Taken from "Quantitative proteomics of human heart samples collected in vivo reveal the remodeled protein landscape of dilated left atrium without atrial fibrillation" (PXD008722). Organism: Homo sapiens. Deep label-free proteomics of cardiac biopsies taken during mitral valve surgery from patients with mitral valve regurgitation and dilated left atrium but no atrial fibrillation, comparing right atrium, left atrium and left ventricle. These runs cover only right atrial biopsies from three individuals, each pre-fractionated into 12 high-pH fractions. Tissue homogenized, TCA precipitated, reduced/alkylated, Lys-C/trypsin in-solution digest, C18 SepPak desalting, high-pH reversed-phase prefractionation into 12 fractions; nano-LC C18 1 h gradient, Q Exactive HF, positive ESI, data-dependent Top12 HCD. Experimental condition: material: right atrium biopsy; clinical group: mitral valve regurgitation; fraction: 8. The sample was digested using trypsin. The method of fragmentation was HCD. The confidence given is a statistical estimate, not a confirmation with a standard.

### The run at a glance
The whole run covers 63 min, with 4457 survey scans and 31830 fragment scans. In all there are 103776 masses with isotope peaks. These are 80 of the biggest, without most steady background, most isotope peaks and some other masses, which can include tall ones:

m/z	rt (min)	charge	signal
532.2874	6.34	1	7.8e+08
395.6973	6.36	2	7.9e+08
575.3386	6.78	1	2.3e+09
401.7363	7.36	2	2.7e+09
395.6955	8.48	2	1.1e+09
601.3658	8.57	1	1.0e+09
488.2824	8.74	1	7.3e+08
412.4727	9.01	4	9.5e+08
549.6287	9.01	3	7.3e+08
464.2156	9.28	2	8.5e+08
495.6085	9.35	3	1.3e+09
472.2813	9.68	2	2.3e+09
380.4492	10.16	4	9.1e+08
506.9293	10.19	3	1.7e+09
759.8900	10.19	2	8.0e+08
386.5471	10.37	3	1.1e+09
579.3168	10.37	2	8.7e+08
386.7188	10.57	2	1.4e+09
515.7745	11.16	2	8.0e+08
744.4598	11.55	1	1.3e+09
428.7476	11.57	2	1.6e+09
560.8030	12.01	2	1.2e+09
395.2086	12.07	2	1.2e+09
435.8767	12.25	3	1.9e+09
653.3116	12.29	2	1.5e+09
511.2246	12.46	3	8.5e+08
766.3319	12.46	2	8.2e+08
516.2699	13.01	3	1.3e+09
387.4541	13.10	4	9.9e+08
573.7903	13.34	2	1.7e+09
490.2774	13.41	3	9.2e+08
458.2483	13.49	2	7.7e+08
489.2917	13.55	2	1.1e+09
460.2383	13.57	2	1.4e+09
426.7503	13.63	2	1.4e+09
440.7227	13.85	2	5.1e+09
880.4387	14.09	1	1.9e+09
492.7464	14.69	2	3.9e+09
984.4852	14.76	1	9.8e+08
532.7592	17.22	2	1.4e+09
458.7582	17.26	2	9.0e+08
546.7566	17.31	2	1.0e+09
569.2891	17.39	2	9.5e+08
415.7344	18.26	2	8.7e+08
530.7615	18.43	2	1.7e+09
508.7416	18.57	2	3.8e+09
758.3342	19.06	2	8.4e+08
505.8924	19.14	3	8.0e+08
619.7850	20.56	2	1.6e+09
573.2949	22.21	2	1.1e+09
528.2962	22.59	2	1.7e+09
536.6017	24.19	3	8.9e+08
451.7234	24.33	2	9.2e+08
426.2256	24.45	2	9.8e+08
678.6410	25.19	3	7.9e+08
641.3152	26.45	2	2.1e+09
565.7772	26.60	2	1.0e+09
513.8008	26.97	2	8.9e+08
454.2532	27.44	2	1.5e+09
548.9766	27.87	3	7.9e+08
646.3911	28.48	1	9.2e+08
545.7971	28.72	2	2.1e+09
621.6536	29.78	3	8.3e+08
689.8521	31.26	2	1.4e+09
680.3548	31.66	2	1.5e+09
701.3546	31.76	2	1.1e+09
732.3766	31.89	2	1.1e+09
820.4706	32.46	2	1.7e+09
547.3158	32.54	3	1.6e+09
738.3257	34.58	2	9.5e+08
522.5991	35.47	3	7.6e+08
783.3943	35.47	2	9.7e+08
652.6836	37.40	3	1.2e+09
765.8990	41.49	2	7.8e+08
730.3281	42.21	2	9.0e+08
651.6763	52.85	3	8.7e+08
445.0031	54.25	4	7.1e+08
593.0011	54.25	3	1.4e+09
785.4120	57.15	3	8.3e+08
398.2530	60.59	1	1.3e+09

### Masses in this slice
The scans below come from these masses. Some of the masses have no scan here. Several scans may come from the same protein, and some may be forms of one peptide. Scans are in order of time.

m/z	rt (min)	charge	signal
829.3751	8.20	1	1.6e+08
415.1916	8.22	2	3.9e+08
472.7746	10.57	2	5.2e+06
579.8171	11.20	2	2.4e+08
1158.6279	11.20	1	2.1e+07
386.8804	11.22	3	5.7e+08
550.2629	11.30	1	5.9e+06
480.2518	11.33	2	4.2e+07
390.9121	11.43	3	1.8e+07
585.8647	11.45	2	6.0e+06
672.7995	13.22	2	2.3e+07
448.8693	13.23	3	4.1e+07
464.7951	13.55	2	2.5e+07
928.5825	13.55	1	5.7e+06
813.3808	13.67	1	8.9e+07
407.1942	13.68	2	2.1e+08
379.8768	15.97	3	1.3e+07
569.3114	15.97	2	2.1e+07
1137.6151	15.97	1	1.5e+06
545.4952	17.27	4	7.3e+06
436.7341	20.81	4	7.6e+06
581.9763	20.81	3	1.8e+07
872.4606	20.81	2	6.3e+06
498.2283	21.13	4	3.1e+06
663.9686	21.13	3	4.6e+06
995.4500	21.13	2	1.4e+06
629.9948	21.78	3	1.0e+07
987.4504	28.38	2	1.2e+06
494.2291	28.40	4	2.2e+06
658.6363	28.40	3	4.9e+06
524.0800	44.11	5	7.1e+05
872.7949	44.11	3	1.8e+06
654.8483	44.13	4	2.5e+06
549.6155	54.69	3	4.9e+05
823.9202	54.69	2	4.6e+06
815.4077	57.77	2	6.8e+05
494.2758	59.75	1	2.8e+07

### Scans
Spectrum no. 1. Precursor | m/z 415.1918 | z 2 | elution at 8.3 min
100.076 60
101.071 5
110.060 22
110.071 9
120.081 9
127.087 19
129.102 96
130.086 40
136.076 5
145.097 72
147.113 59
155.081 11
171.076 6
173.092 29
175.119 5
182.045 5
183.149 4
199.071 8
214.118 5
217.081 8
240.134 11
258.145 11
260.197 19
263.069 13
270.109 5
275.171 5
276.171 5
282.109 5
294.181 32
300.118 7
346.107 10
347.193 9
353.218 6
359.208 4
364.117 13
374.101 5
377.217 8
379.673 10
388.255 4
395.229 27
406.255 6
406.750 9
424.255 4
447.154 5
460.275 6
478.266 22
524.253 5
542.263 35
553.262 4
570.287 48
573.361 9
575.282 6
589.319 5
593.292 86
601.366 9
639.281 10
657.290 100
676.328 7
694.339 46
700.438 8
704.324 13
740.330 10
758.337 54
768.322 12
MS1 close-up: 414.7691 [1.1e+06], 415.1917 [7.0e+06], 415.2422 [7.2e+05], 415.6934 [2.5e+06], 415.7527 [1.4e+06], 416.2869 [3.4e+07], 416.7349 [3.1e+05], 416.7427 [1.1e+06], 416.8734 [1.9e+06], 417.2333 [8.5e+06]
Peptide candidates:
  ATDM[Oxidation]TFK | firm, 99%
Protein: Myosin-6 (MYH6, P13533) (or a close relative)
Annotation:
  120.08 imm F
  129.10 y1-18
  130.09 y1-17
  145.10 a2
  147.11 y1
  155.08 b2-18
  173.09 b2
  199.07 internal TD-18
  217.08 internal TD
  263.07 internal DM[Oxidation]
  270.11 b3-18
  276.17 y2-18
  294.18 y2
  346.11 internal TDM[Oxidation]-18
  364.12 internal TDM[Oxidation]
  377.22 y3-18
  379.67 y6(2+)
  395.23 y3
  478.27 y4-64
  524.25 y4-18
  542.26 y4
  593.29 y5-64
  639.28 y5-18
  657.29 y5
  694.34 y6-64
  740.33 y6-18
  758.34 y6

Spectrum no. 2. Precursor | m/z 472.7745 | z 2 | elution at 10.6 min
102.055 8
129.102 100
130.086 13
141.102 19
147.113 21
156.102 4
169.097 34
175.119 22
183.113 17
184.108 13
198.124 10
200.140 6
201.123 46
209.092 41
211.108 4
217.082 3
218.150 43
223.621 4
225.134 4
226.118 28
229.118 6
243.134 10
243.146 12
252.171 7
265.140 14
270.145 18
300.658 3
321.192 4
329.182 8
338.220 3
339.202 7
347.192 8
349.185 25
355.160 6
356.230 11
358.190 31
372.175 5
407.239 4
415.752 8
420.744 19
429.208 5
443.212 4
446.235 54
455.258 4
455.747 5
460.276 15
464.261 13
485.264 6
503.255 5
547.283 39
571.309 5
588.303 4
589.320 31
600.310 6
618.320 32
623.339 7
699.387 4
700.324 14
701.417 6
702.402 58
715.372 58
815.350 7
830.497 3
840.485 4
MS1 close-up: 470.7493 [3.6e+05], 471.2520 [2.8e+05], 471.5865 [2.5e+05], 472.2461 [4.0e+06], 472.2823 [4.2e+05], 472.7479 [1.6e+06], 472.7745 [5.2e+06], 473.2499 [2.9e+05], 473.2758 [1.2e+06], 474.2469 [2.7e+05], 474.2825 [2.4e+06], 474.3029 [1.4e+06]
Peptide candidates:
  NKIQ[Deamidated]LEAK | firm, 99%
Protein: Myosin-6 (MYH6, P13533) (or a close relative)
Annotation:
  102.06 imm E
  129.10 y1-18
  130.09 y1-17
  147.11 y1
  200.14 y2-18
  201.12 y2-17
  218.15 y2
  225.13 b2-18
  226.12 b2-17
  243.15 b2
  329.18 y3-18
  338.22 b3-18
  339.20 b3-17
  347.19 y3
  356.23 b3
  372.18 internal Q[Deamidated]LE
  407.24 y7-17(2+)
  415.75 y7(2+)
  443.21 internal Q[Deamidated]LEA
  460.28 y4
  464.26 prec-17(2+)
  485.26 internal IQ[Deamidated]LE
  571.31 y5-18
  589.32 y5
  702.40 y6
  830.50 y7

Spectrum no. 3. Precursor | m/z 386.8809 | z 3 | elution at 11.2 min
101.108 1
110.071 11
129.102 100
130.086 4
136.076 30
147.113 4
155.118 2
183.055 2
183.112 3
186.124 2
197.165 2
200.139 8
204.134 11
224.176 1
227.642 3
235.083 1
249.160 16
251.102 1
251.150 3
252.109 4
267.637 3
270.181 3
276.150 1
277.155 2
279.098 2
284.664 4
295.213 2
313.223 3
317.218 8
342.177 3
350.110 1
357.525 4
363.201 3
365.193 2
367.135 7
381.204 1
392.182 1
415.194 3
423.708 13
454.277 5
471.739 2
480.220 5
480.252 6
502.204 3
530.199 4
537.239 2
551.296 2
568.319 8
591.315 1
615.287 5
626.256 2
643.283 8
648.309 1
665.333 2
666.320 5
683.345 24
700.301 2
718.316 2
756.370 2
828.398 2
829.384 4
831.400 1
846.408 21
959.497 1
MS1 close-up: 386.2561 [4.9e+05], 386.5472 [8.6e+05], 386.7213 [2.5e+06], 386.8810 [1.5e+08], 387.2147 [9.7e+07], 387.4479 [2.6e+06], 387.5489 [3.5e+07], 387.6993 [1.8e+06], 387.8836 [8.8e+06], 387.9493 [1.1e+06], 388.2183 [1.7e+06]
Peptide candidates:
  AKLYDNHLGK | firm, 99%
Protein: Myosin-6 (MYH6, P13533)
Annotation:
  101.11 imm K
  110.07 imm H
  129.10 y1-18
  130.09 y1-17
  136.08 imm Y
  147.11 y1
  183.11 b2-17
  186.12 y2-18
  200.14 b2
  204.13 y2
  227.64 y4(2+)
  249.16 internal LY-28
  251.10 internal YD-28
  251.15 internal HL
  252.11 internal NH
  276.15 y5-17(2+)
  277.16 internal LY
  279.10 internal YD
  284.66 y5(2+)
  295.21 b3-18
  313.22 b3
  317.22 y3
  342.18 y6(2+)
  363.20 y9(3+)
  365.19 internal NHL
  367.14 internal DNH
  381.20 prec-17(3+)
  392.18 internal LYD
  415.19 y7-17(2+)
  423.71 y7(2+)
  454.28 y4
  471.74 y8-17(2+)
  480.22 internal DNHL
  480.25 y8(2+)
  530.20 internal YDNH
  551.30 y5-17
  568.32 y5
  591.32 b5
  665.33 y6-18
  666.32 y6-17
  683.35 y6
  828.40 y7-18
  829.38 y7-17
  846.41 y7
  959.50 y8

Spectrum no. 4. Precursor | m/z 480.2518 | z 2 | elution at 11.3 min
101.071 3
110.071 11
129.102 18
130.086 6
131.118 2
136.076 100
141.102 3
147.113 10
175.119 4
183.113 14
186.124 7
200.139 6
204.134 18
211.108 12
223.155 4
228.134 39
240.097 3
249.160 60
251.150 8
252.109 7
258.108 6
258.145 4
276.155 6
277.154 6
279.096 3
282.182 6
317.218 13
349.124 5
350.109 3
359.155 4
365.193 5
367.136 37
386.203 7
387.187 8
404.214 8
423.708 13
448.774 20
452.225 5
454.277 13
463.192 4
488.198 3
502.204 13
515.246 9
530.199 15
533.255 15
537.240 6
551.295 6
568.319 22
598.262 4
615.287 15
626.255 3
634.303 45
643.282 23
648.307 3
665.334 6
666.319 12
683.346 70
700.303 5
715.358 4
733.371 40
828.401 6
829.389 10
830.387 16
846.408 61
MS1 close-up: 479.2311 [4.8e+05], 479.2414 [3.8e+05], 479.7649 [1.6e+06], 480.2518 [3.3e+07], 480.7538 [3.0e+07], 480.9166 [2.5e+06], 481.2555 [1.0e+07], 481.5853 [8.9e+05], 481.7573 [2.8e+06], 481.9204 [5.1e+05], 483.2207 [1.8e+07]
Relative to scan 3, this peptide measures about 199.13 Da lighter. The peaks in common include scan 3's y1, y2, y3, y4, y5, y6, y7 and y7(2+).
Peptide candidates:
  LYDNHLGK | firm, 99%
Protein: Myosin-6 (MYH6, P13533)
Annotation:
  110.07 imm H
  129.10 y1-18
  130.09 y1-17
  136.08 imm Y
  147.11 y1
  186.12 y2-18
  204.13 y2
  223.16 internal HL-28
  249.16 a2
  251.15 internal HL
  252.11 internal NH
  277.15 b2
  279.10 internal YD
  317.22 y3
  365.19 internal NHL
  367.14 internal DNH
  423.71 y7(2+)
  454.28 y4
  530.20 internal YDNH
  551.30 y5-17
  568.32 y5
  615.29 a5
  626.26 b5-17
  643.28 b5
  665.33 y6-18
  666.32 y6-17
  683.35 y6
  828.40 y7-18
  829.39 y7-17
  846.41 y7

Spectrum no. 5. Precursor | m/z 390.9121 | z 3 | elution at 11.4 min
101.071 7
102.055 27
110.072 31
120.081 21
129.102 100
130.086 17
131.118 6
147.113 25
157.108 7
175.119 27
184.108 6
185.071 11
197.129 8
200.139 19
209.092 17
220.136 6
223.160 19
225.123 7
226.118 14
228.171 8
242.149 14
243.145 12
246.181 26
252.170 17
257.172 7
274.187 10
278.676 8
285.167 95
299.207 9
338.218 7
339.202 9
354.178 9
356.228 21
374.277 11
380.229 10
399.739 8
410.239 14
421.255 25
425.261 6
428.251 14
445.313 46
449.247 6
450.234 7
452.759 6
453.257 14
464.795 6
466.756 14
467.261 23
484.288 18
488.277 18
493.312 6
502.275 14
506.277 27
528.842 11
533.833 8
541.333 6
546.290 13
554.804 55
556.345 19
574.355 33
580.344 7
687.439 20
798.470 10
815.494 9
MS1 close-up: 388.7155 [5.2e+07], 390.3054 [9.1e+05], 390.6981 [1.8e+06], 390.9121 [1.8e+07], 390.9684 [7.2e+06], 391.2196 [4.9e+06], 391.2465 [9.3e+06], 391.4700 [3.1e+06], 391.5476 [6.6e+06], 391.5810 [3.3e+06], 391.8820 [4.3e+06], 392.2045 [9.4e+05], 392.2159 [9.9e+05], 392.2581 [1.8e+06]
Against scan 2, this peptide measures about 226.18 Da heavier. Recurring here: that scan's b2, b3 and y1. Moved by the same mass, divided by the ion's charge: scan 2's y5 to 815.49 (y7 here), y7(2+) to 528.84 (y9(2+) here).
Peptide candidates:
  NKIQLEAKVK | firm, 99%
Protein: Myosin-6 (MYH6, P13533) (or a close relative)
Annotation:
  101.07 imm Q
  102.06 imm E
  129.10 y1-18
  130.09 y1-17
  147.11 y1
  223.16 y4(2+)
  226.12 b2-17
  228.17 y2-18
  243.15 b2
  246.18 y2
  278.68 y5-18(2+)
  299.21 internal AKV
  338.22 b3-18
  339.20 b3-17
  356.23 b3
  374.28 y3
  399.74 y7-17(2+)
  428.25 internal EAKV
  445.31 y4
  464.80 y8(2+)
  467.26 b4-17
  484.29 b4
  528.84 y9(2+)
  556.35 y5-18
  574.36 y5
  580.34 b5-17
  687.44 y6
  798.47 y7-17
  815.49 y7

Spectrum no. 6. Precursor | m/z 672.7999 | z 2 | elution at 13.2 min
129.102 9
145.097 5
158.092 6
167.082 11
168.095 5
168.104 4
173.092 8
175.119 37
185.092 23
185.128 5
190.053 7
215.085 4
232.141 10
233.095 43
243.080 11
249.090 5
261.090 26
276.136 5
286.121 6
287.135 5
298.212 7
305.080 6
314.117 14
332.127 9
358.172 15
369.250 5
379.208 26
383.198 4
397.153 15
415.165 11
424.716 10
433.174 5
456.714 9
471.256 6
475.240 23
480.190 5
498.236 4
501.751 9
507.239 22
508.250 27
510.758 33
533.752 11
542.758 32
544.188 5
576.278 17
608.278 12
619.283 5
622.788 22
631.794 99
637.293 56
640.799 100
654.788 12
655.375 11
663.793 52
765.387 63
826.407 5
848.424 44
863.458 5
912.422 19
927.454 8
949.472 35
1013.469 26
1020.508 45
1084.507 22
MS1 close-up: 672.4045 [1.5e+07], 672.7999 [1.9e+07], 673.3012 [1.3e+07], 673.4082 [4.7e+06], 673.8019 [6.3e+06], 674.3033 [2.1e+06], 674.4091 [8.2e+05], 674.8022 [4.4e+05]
Peptide candidates:
  EMATM[Oxidation]KEEFGR | firm, 99%
Protein: Myosin-6 (MYH6, P13533)
Annotation:
  145.10 internal AT-28
  158.09 y1-17
  173.09 internal AT
  175.12 y1
  232.14 y2
  233.10 a2
  243.08 b2-18
  249.09 internal TM[Oxidation]
  261.09 b2
  276.14 internal M[Oxidation]K
  314.12 b3-18
  332.13 b3
  379.21 y3
  383.20 y6(2+)
  415.17 b4-18
  424.72 y7-64(2+)
  433.17 b4
  456.71 y7(2+)
  475.24 y8-64(2+)
  498.24 y8-18(2+)
  507.24 y8(2+)
  508.25 y4
  510.76 y9-64(2+)
  533.75 y9-18(2+)
  542.76 y9(2+)
  576.28 y10-64(2+)
  608.28 y10(2+)
  619.28 y5-18
  637.29 y5
  640.80 prec-64(2+)
  663.79 prec-18(2+)
  765.39 y6
  848.42 y7-64
  912.42 y7
  949.47 y8-64
  1013.47 y8
  1020.51 y9-64
  1084.51 y9

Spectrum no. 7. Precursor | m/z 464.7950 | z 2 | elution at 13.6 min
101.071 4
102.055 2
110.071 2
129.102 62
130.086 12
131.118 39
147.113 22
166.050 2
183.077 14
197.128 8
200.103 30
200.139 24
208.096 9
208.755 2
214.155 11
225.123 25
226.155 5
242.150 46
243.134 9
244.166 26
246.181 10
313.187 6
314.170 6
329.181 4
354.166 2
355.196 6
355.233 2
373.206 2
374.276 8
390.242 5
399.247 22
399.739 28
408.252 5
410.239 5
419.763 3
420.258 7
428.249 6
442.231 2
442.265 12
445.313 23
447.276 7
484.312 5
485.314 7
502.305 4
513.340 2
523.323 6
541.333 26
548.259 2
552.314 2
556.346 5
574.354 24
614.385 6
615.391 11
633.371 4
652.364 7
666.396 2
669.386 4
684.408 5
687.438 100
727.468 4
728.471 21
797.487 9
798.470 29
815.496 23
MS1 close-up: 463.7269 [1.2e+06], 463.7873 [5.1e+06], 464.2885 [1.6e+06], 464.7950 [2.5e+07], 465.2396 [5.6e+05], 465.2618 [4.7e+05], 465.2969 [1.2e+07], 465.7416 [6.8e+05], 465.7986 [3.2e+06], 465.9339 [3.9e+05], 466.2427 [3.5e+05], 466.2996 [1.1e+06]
Against scan 5, the neutral mass is about 242.14 Da lighter. Shared peaks include that scan's y1, y2, y3, y4, y5, y6 and y7. Moved by the same mass: that scan's b4 to 242.15 (b2 here).
Peptide candidates:
  IQLEAKVK | firm, 99%
Protein: Myosin-6 (MYH6, P13533) (or a close relative)
Annotation:
  101.07 imm Q
  102.06 imm E
  129.10 y1-18
  130.09 y1-17
  147.11 y1
  200.14 internal AK
  214.16 a2
  225.12 b2-17
  242.15 b2
  243.13 internal LE
  246.18 y2
  314.17 internal LEA
  329.18 internal EAK
  355.23 b3
  374.28 y3
  399.25 y7-18(2+)
  399.74 y7-17(2+)
  408.25 y7(2+)
  428.25 internal EAKV
  442.23 internal QLEA
  442.27 internal LEAK
  445.31 y4
  556.35 y5-18
  574.35 y5
  687.44 y6
  797.49 y7-18
  798.47 y7-17
  815.50 y7

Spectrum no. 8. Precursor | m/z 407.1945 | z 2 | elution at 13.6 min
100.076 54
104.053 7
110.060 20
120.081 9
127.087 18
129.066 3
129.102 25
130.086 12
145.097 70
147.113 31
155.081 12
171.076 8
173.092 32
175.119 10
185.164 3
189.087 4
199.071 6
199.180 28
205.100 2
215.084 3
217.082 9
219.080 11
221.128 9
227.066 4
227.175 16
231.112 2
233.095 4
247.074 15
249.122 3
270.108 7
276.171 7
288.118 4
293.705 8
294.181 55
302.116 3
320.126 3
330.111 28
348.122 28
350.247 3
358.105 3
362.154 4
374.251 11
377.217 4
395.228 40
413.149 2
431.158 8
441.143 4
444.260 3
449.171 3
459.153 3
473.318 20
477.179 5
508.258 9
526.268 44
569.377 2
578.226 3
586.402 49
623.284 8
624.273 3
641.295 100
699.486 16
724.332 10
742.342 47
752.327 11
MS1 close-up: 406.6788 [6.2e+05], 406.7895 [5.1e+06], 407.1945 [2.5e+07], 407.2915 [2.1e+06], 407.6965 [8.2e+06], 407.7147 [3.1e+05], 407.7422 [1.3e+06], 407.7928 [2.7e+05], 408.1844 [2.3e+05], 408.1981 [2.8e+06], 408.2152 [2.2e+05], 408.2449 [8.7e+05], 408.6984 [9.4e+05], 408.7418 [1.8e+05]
Compared with scan 1, this peptide measures about 15.99 Da lighter. Shared peaks include that scan's b2, y1, y2 and y3. Moved by the same mass: scan 1's y4 to 526.27, y5 to 641.30, y6 to 742.34.
Peptide candidates:
  ATDMTFK | firm, 99%
Protein: Myosin-6 (MYH6, P13533) (or a close relative)
Annotation:
  104.05 imm M
  120.08 imm F
  129.10 y1-18
  130.09 y1-17
  145.10 a2
  147.11 y1
  155.08 b2-18
  173.09 b2
  189.09 internal TD-28
  199.07 internal TD-18
  205.10 internal MT-28
  215.08 internal MT-18
  217.08 internal TD
  219.08 internal DM-28
  221.13 internal TF-28
  231.11 internal TF-18
  233.10 internal MT
  247.07 internal DM
  249.12 internal TF
  270.11 b3-18
  276.17 y2-18
  288.12 b3
  294.18 y2
  330.11 internal TDM-18
  348.12 internal TDM
  377.22 y3-18
  395.23 y3
  449.17 internal TDMT
  508.26 y4-18
  526.27 y4
  623.28 y5-18
  624.27 y5-17
  641.30 y5
  724.33 y6-18
  742.34 y6

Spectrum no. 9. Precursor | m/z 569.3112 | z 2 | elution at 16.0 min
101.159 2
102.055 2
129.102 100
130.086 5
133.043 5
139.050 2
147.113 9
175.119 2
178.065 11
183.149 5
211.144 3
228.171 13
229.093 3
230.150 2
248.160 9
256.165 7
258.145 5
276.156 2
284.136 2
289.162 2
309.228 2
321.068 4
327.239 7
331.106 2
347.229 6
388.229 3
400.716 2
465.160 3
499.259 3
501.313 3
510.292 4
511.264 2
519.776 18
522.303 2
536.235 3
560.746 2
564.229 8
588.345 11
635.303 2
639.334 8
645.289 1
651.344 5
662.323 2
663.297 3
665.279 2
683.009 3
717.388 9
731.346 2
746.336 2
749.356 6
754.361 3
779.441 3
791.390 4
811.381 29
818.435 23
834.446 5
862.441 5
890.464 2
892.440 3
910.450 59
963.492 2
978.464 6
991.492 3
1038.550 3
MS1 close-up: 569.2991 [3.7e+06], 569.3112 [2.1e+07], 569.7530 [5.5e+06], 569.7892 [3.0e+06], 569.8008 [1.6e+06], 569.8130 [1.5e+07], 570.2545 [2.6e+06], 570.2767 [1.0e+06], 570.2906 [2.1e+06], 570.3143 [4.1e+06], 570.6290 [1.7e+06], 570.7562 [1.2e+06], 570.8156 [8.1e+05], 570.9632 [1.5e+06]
Peptide candidates:
  VKVGN[Deamidated]EYVTK | firm, 99%
Protein: Myosin-6 (MYH6, P13533) (or a close relative)
Annotation:
  102.06 imm E
  129.10 y1-18
  130.09 y1-17
  147.11 y1
  211.14 b2-17
  228.17 b2
  230.15 y2-18
  248.16 y2
  309.23 b3-18
  327.24 b3
  347.23 y3
  465.16 internal GN[Deamidated]EY
  510.29 y4
  511.26 y9-17(2+)
  519.78 y9(2+)
  639.33 y5
  754.36 y6
  791.39 b7
  811.38 y7
  890.46 b8
  892.44 y8-18
  910.45 y8
  1038.55 y9

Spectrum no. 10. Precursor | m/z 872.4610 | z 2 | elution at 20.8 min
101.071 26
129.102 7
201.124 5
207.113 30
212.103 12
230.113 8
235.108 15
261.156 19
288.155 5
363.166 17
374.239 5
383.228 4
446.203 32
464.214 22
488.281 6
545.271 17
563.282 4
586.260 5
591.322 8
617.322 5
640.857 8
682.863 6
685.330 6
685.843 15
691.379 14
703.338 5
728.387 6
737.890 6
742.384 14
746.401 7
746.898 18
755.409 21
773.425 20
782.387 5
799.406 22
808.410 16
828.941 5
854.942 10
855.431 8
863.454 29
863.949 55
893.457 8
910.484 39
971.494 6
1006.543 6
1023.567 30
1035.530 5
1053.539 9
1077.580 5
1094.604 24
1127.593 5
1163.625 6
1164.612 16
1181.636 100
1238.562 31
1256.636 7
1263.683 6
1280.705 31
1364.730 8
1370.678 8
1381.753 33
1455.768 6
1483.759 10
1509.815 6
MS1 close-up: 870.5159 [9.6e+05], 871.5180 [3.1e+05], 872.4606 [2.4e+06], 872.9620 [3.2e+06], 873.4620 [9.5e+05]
Peptide candidates:
  SFQTVSALHRENLNK | firm, 99%
Protein: Myosin-6 (MYH6, P13533) (or a close relative)
Annotation:
  101.07 imm Q
  129.10 y1-18
  201.12 internal TV
  207.11 a2
  212.10 internal QT-18
  230.11 internal QT
  235.11 b2
  261.16 y2
  288.16 internal TVS
  363.17 b3
  374.24 y3
  446.20 b4-18
  464.21 b4
  488.28 y4
  545.27 b5-18
  563.28 b5
  591.32 y10(2+)
  617.32 y5
  640.86 y11(2+)
  682.86 y12-17(2+)
  685.84 b12(2+)
  691.38 y12(2+)
  703.34 b7-18
  742.38 b13(2+)
  746.40 y13-18(2+)
  746.90 y13-17(2+)
  755.41 y13(2+)
  773.43 y6
  799.41 b14(2+)
  828.94 y14(2+)
  863.45 prec-18(2+)
  863.95 prec-17(2+)
  893.46 y7-17
  910.48 y7
  971.49 b9
  1006.54 y8-17
  1023.57 y8
  1077.58 y9-17
  1094.60 y9
  1127.59 b10
  1163.63 y10-18
  1164.61 y10-17
  1181.64 y10
  1256.64 b11
  1263.68 y11-17
  1280.71 y11
  1364.73 y12-17
  1370.68 b12
  1381.75 y12
  1455.77 a13
  1483.76 b13
  1509.82 y13

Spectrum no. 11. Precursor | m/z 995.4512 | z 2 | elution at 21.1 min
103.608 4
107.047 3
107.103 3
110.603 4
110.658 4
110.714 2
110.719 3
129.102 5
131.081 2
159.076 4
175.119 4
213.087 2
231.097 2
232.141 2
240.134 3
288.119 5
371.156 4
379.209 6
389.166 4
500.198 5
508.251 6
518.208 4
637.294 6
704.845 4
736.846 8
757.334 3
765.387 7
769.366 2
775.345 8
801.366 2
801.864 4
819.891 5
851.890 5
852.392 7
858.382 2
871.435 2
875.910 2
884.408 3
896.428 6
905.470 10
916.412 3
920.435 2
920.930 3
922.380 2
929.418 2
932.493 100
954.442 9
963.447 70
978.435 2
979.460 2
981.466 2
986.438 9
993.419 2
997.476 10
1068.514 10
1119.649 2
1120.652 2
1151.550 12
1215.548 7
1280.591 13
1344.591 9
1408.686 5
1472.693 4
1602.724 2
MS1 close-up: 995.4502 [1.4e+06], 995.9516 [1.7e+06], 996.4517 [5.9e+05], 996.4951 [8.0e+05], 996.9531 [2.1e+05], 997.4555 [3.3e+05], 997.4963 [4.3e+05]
Relative to scan 6, the neutral mass is about 645.30 Da heavier. The peaks in common include that scan's y1, y2, y3, y4, y5 and y6.
Peptide candidates:
  SAETEKEM[Oxidation]ATMKEEFGR | firm, 99%
Protein: Myosin-6 (MYH6, P13533)
Annotation:
  131.08 a2
  159.08 b2
  175.12 y1
  232.14 y2
  288.12 b3
  371.16 b4-18
  379.21 y3
  389.17 b4
  500.20 b5-18
  508.25 y4
  518.21 b5
  637.29 y5
  704.85 y12-64(2+)
  736.85 y12(2+)
  757.33 b7-18
  765.39 y6
  769.37 y13-64(2+)
  775.35 b7
  801.37 y13(2+)
  801.86 y13(2+) iso1
  819.89 y14-64(2+)
  851.89 y14(2+)
  852.39 y14(2+) iso1
  858.38 b8-64
  884.41 y15-64(2+)
  896.43 y7
  916.41 y15(2+)
  922.38 b8
  929.42 b9-64
  963.45 prec-64(2+)
  979.46 y8-18
  986.44 prec-18(2+)
  993.42 b9
  997.48 y8
  1068.51 y9
  1151.55 y10-64
  1215.55 y10
  1280.59 y11-64
  1344.59 y11
  1408.69 y12-64
  1472.69 y12

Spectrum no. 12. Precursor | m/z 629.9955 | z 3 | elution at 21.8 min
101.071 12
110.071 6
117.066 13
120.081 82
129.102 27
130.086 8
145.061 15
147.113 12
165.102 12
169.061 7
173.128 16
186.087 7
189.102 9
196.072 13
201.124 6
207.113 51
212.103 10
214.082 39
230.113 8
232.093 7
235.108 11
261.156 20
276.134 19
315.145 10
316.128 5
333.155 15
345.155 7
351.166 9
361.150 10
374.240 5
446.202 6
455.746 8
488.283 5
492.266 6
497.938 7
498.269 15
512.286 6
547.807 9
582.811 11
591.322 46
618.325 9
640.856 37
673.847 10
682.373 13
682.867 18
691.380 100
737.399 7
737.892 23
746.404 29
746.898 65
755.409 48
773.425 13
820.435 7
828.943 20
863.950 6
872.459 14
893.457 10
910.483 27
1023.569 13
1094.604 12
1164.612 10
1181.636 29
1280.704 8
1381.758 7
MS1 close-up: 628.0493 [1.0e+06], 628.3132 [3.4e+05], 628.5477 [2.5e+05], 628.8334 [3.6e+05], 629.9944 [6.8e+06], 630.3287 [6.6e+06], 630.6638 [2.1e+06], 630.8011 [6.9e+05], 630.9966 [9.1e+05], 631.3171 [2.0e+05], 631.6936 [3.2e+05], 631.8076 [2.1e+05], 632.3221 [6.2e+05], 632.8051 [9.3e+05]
Compared with scan 10, this peptide measures about 144.06 Da heavier. Shared peaks include that scan's y10, y10(2+), y11, y11(2+), y12, y12(2+), y13(2+) and y14(2+).
Peptide candidates:
  GSSFQTVSALHRENLNK | firm, 99%
Protein: Myosin-6 (MYH6, P13533) (or a close relative)
Annotation:
  101.07 imm Q
  110.07 imm H
  117.07 a2
  120.08 imm F
  129.10 y1-18
  130.09 y1-17
  145.06 b2
  147.11 y1
  173.13 internal TV-28
  201.12 internal TV
  207.11 internal SF-28
  212.10 internal QT-18
  214.08 b3-18
  230.11 internal QT
  232.09 b3
  235.11 internal SF
  261.16 y2
  276.13 internal FQ
  361.15 b4-18
  374.24 y3
  455.75 y7(2+)
  488.28 y4
  512.29 y8(2+)
  547.81 y9(2+)
  582.81 y10-17(2+)
  591.32 y10(2+)
  640.86 y11(2+)
  682.37 y12-18(2+)
  682.87 y12-17(2+)
  691.38 y12(2+)
  746.40 y13-18(2+)
  746.90 y13-17(2+)
  755.41 y13(2+)
  773.43 y6
  820.44 y14-17(2+)
  828.94 y14(2+)
  863.95 y15-17(2+)
  872.46 y15(2+)
  893.46 y7-17
  910.48 y7
  1023.57 y8
  1094.60 y9
  1164.61 y10-17
  1181.64 y10
  1280.70 y11
  1381.76 y12

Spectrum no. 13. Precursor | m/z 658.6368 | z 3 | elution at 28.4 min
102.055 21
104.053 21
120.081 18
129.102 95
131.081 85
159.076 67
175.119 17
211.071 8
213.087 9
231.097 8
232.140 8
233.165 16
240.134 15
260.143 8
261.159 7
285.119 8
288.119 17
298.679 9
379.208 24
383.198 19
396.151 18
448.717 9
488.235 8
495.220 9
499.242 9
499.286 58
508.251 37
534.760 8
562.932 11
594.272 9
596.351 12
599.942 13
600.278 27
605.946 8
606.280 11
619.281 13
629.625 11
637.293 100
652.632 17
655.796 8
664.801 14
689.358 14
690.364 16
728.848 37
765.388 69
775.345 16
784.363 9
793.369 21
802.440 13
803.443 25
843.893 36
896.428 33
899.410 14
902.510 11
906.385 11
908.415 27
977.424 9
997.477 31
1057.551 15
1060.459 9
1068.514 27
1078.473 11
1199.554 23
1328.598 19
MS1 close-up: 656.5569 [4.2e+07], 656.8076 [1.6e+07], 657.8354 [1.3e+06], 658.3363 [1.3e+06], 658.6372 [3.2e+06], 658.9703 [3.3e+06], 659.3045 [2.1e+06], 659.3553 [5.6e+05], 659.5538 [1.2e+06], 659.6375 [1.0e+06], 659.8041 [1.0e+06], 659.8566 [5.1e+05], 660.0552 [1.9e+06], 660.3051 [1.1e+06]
Relative to scan 11, the neutral mass is about 16.00 Da lighter. Recurring here: scan 11's y2, y3, y4, y5, y6, y7, y8 and y9. Moved by the same mass, divided by the ion's charge: that scan's b8 to 906.39, b9 to 977.42, y10 to 1199.55, y11 to 1328.60, y12(2+) to 728.85.
Peptide candidates:
  SAETEKEMATMKEEFGR | firm, 99%
Protein: Myosin-6 (MYH6, P13533)
Annotation:
  102.06 imm E
  104.05 imm M
  120.08 imm F
  131.08 a2
  159.08 b2
  175.12 y1
  213.09 internal ET-18
  231.10 internal ET
  232.14 y2
  260.14 internal MK
  288.12 b3
  379.21 y3
  383.20 y6(2+)
  448.72 y7(2+)
  488.24 internal ETEK
  499.24 y8(2+)
  508.25 y4
  534.76 y9(2+)
  562.93 y14(3+)
  600.28 y10(2+)
  605.95 y15(3+)
  606.28 y15(3+) iso1
  619.28 y5-18
  629.63 y16(3+)
  637.29 y5
  652.63 prec-18(3+)
  655.80 y11-18(2+)
  664.80 y11(2+)
  728.85 y12(2+)
  765.39 y6
  775.35 b7
  784.36 y13-18(2+)
  793.37 y13(2+)
  843.89 y14(2+)
  896.43 y7
  899.41 y15-18(2+)
  906.39 b8
  908.42 y15(2+)
  977.42 b9
  997.48 y8
  1060.46 b10-18
  1068.51 y9
  1078.47 b10
  1199.55 y10
  1328.60 y11

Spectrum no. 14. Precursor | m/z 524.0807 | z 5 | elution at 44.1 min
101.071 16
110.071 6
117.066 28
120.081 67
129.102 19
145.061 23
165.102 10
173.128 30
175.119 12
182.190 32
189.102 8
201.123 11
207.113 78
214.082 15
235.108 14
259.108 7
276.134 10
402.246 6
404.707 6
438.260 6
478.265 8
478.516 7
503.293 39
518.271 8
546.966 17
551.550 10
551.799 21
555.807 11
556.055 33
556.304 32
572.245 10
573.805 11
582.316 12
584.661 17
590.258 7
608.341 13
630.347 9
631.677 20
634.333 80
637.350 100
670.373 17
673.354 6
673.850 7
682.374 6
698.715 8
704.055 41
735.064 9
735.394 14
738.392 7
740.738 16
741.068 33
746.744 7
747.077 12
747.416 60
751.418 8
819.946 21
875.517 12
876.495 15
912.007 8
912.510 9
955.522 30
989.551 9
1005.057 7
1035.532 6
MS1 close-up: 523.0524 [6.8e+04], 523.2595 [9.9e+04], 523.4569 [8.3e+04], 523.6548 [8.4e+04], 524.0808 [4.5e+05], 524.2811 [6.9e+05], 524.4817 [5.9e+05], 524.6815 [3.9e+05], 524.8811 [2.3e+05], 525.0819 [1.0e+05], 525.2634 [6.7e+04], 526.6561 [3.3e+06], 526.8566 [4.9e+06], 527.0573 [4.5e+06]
Relative to scan 12, the neutral mass is about 728.40 Da heavier. The peaks in common include that scan's b2. Shifted by that mass, divided by the ion's charge: that scan's y1 to 875.52 (y7 here), y2 to 989.55 (y8 here), y7(2+) to 819.95 (y13(2+) here), y8(2+) to 876.50 (y14(2+) here), y9(2+) to 912.01 (y15(2+) here).
Peptide candidates:
  GSSFQTVSALHRENLNKLMTNLR | firm, 99%
Protein: Myosin-6 (MYH6, P13533) (or a close relative)
Annotation:
  101.07 imm Q
  110.07 imm H
  117.07 a2
  120.08 imm F
  145.06 b2
  173.13 internal TV-28
  175.12 y1
  201.12 internal TV
  207.11 internal SF-28
  214.08 b3-18
  235.11 internal SF
  276.13 internal FQ
  402.25 y3
  438.26 y7(2+)
  503.29 y4
  546.97 y13(3+)
  584.66 y14(3+)
  590.26 b6-18
  608.34 y15(3+)
  634.33 y5
  637.35 y16(3+)
  670.37 y17(3+)
  704.06 y18(3+)
  746.74 y19(3+)
  747.08 y19(3+) iso1
  747.42 y6
  751.42 y12(2+)
  819.95 y13(2+)
  875.52 y7
  876.50 y14(2+)
  912.01 y15(2+)
  912.51 y15(2+) iso1
  955.52 y16(2+)
  989.55 y8
  1005.06 y17(2+)

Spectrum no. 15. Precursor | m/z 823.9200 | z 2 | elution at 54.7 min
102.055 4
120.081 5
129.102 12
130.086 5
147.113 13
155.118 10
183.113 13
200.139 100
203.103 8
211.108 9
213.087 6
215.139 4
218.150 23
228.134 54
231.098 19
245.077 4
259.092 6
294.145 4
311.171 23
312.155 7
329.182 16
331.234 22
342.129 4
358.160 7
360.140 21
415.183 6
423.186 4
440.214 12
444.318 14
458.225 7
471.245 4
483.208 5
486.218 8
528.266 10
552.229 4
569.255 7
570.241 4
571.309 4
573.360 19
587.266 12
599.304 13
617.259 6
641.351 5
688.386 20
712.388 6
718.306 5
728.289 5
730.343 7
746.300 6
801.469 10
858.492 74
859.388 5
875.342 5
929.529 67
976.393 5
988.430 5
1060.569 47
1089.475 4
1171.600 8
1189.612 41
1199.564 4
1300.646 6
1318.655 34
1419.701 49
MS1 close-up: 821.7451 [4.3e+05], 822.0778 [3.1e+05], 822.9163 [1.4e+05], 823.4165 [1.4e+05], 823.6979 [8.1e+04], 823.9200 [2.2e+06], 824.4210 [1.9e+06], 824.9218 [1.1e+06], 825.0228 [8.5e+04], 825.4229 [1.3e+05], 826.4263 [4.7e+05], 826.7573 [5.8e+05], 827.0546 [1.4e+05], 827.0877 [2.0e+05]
Peptide candidates:
  NLTEEMAGLDEIIAK | firm, 99%
Protein: Myosin-6 (MYH6, P13533) (or a close relative)
Annotation:
  102.06 imm E
  129.10 y1-18
  130.09 y1-17
  147.11 y1
  200.14 a2
  203.10 internal TE-28
  211.11 b2-17
  213.09 internal TE-18
  215.14 internal LT
  218.15 y2
  228.13 b2
  231.10 internal TE
  245.08 internal DE
  259.09 internal EE
  311.17 b3-18
  312.16 b3-17
  329.18 b3
  331.23 y3
  342.13 internal TEE-18
  358.16 internal LDE
  360.14 internal TEE
  415.18 internal GLDE
  440.21 b4-18
  444.32 y4
  458.23 b4
  471.25 internal LDEI
  569.26 b5-18
  570.24 b5-17
  573.36 y5
  587.27 b5
  688.39 y6
  718.31 b6
  801.47 y7
  858.49 y8
  929.53 y9
  1060.57 y10
  1171.60 y11-18
  1189.61 y11
  1300.65 y12-18
  1318.66 y12
  1419.70 y13

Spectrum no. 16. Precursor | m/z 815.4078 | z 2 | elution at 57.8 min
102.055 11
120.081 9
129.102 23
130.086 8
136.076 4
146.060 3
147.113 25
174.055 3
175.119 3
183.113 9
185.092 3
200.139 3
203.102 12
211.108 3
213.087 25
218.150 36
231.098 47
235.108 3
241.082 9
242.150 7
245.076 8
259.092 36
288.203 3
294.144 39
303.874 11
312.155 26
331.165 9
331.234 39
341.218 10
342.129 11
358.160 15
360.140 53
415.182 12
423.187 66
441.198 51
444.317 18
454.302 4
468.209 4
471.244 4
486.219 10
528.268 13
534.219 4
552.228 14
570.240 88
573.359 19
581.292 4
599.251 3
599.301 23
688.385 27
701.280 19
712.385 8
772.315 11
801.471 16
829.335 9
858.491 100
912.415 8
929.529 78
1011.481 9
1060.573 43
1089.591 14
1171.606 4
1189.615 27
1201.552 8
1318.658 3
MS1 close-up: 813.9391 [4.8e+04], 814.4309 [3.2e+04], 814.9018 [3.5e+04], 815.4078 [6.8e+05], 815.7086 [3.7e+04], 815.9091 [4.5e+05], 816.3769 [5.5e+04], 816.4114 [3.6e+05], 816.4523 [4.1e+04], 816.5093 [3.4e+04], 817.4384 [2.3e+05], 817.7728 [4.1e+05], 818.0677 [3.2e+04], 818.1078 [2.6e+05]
Against scan 15, this peptide measures about 17.02 Da lighter. The peaks in common include that scan's y5, y6, y7, y8, y9, y10, y11 and y12. Moved by the same mass: scan 15's b2 to 211.11, b3 to 312.16, b4 to 441.20, b5 to 570.24, b6 to 701.28.
Peptide candidates:
  N[Ammonia-loss]LTEEMAGLDEIIAK | fair, 70%
Protein: Myosin-6 (MYH6, P13533) (or a close relative), if the peptide is right
Annotation:
  102.06 imm E
  129.10 y1-18
  130.09 y1-17
  147.11 y1
  183.11 a2
  200.14 y2-18
  203.10 internal TE-28
  211.11 b2
  213.09 internal TE-18
  218.15 y2
  231.10 internal TE
  241.08 internal EE-18
  242.15 internal AGL
  245.08 internal DE
  259.09 internal EE
  294.14 b3-18
  312.16 b3
  331.23 y3
  342.13 internal TEE-18
  358.16 internal LDE
  360.14 internal TEE
  415.18 internal GLDE
  423.19 b4-18
  441.20 b4
  444.32 y4
  471.24 internal LDEI
  552.23 b5-18
  570.24 b5
  573.36 y5
  688.39 y6
  701.28 b6
  772.32 b7
  801.47 y7
  829.34 b8
  858.49 y8
  929.53 y9
  1060.57 y10
  1171.61 y11-18
  1189.62 y11
  1318.66 y12

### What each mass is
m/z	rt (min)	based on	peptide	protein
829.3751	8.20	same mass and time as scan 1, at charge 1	ATDM[Oxidation]TFK	MYH6 (or a close relative)
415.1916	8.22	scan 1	ATDM[Oxidation]TFK	MYH6 (or a close relative)
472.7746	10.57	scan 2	NKIQ[Deamidated]LEAK	MYH6 (or a close relative)
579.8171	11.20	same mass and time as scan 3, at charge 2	AKLYDNHLGK	MYH6
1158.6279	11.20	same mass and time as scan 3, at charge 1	AKLYDNHLGK	MYH6
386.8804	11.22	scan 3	AKLYDNHLGK	MYH6
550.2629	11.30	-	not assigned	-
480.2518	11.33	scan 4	LYDNHLGK	MYH6
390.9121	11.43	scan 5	NKIQLEAKVK	MYH6 (or a close relative)
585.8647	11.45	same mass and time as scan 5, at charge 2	NKIQLEAKVK	MYH6 (or a close relative)
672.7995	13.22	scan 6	EMATM[Oxidation]KEEFGR	MYH6
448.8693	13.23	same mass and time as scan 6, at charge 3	EMATM[Oxidation]KEEFGR	MYH6
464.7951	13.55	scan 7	IQLEAKVK	MYH6 (or a close relative)
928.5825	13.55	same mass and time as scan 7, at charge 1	IQLEAKVK	MYH6 (or a close relative)
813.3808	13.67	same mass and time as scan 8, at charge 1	ATDMTFK	MYH6 (or a close relative)
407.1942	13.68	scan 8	ATDMTFK	MYH6 (or a close relative)
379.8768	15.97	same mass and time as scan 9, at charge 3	VKVGN[Deamidated]EYVTK	MYH6 (or a close relative)
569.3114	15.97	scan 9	VKVGN[Deamidated]EYVTK	MYH6 (or a close relative)
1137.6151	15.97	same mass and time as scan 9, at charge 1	VKVGN[Deamidated]EYVTK	MYH6 (or a close relative)
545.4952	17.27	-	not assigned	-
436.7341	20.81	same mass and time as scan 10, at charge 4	SFQTVSALHRENLNK	MYH6 (or a close relative)
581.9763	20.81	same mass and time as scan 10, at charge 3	SFQTVSALHRENLNK	MYH6 (or a close relative)
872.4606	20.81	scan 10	SFQTVSALHRENLNK	MYH6 (or a close relative)
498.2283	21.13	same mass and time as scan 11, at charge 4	SAETEKEM[Oxidation]ATMKEEFGR	MYH6
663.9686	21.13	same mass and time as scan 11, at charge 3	SAETEKEM[Oxidation]ATMKEEFGR	MYH6
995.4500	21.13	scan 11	SAETEKEM[Oxidation]ATMKEEFGR	MYH6
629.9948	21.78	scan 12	GSSFQTVSALHRENLNK	MYH6 (or a close relative)
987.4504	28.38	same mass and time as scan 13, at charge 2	SAETEKEMATMKEEFGR	MYH6
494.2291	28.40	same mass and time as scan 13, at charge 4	SAETEKEMATMKEEFGR	MYH6
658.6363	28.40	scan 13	SAETEKEMATMKEEFGR	MYH6
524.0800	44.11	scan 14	GSSFQTVSALHRENLNKLMTNLR	MYH6 (or a close relative)
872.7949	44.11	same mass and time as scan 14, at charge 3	GSSFQTVSALHRENLNKLMTNLR	MYH6 (or a close relative)
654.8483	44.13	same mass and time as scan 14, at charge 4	GSSFQTVSALHRENLNKLMTNLR	MYH6 (or a close relative)
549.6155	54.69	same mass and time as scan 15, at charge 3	NLTEEMAGLDEIIAK	MYH6 (or a close relative)
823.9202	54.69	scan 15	NLTEEMAGLDEIIAK	MYH6 (or a close relative)
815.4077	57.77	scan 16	N[Ammonia-loss]LTEEMAGLDEIIAK (uncertain)	MYH6 (or a close relative), if the peptide is right
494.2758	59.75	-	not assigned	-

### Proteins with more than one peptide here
- Scans 1, 2, 3, 4, 5, 6, 7, 8, 9, 10, 11, 12, 13, 14 and 15: 13 peptides of Myosin-6 (MYH6, P13533). These scans cover residues 405-414, 544-560, 643-665, 844-860, 913-922 and 979-993 of its 1939 residues. 9 of the peptides could also come from a close relative. Scan 16 may belong here too.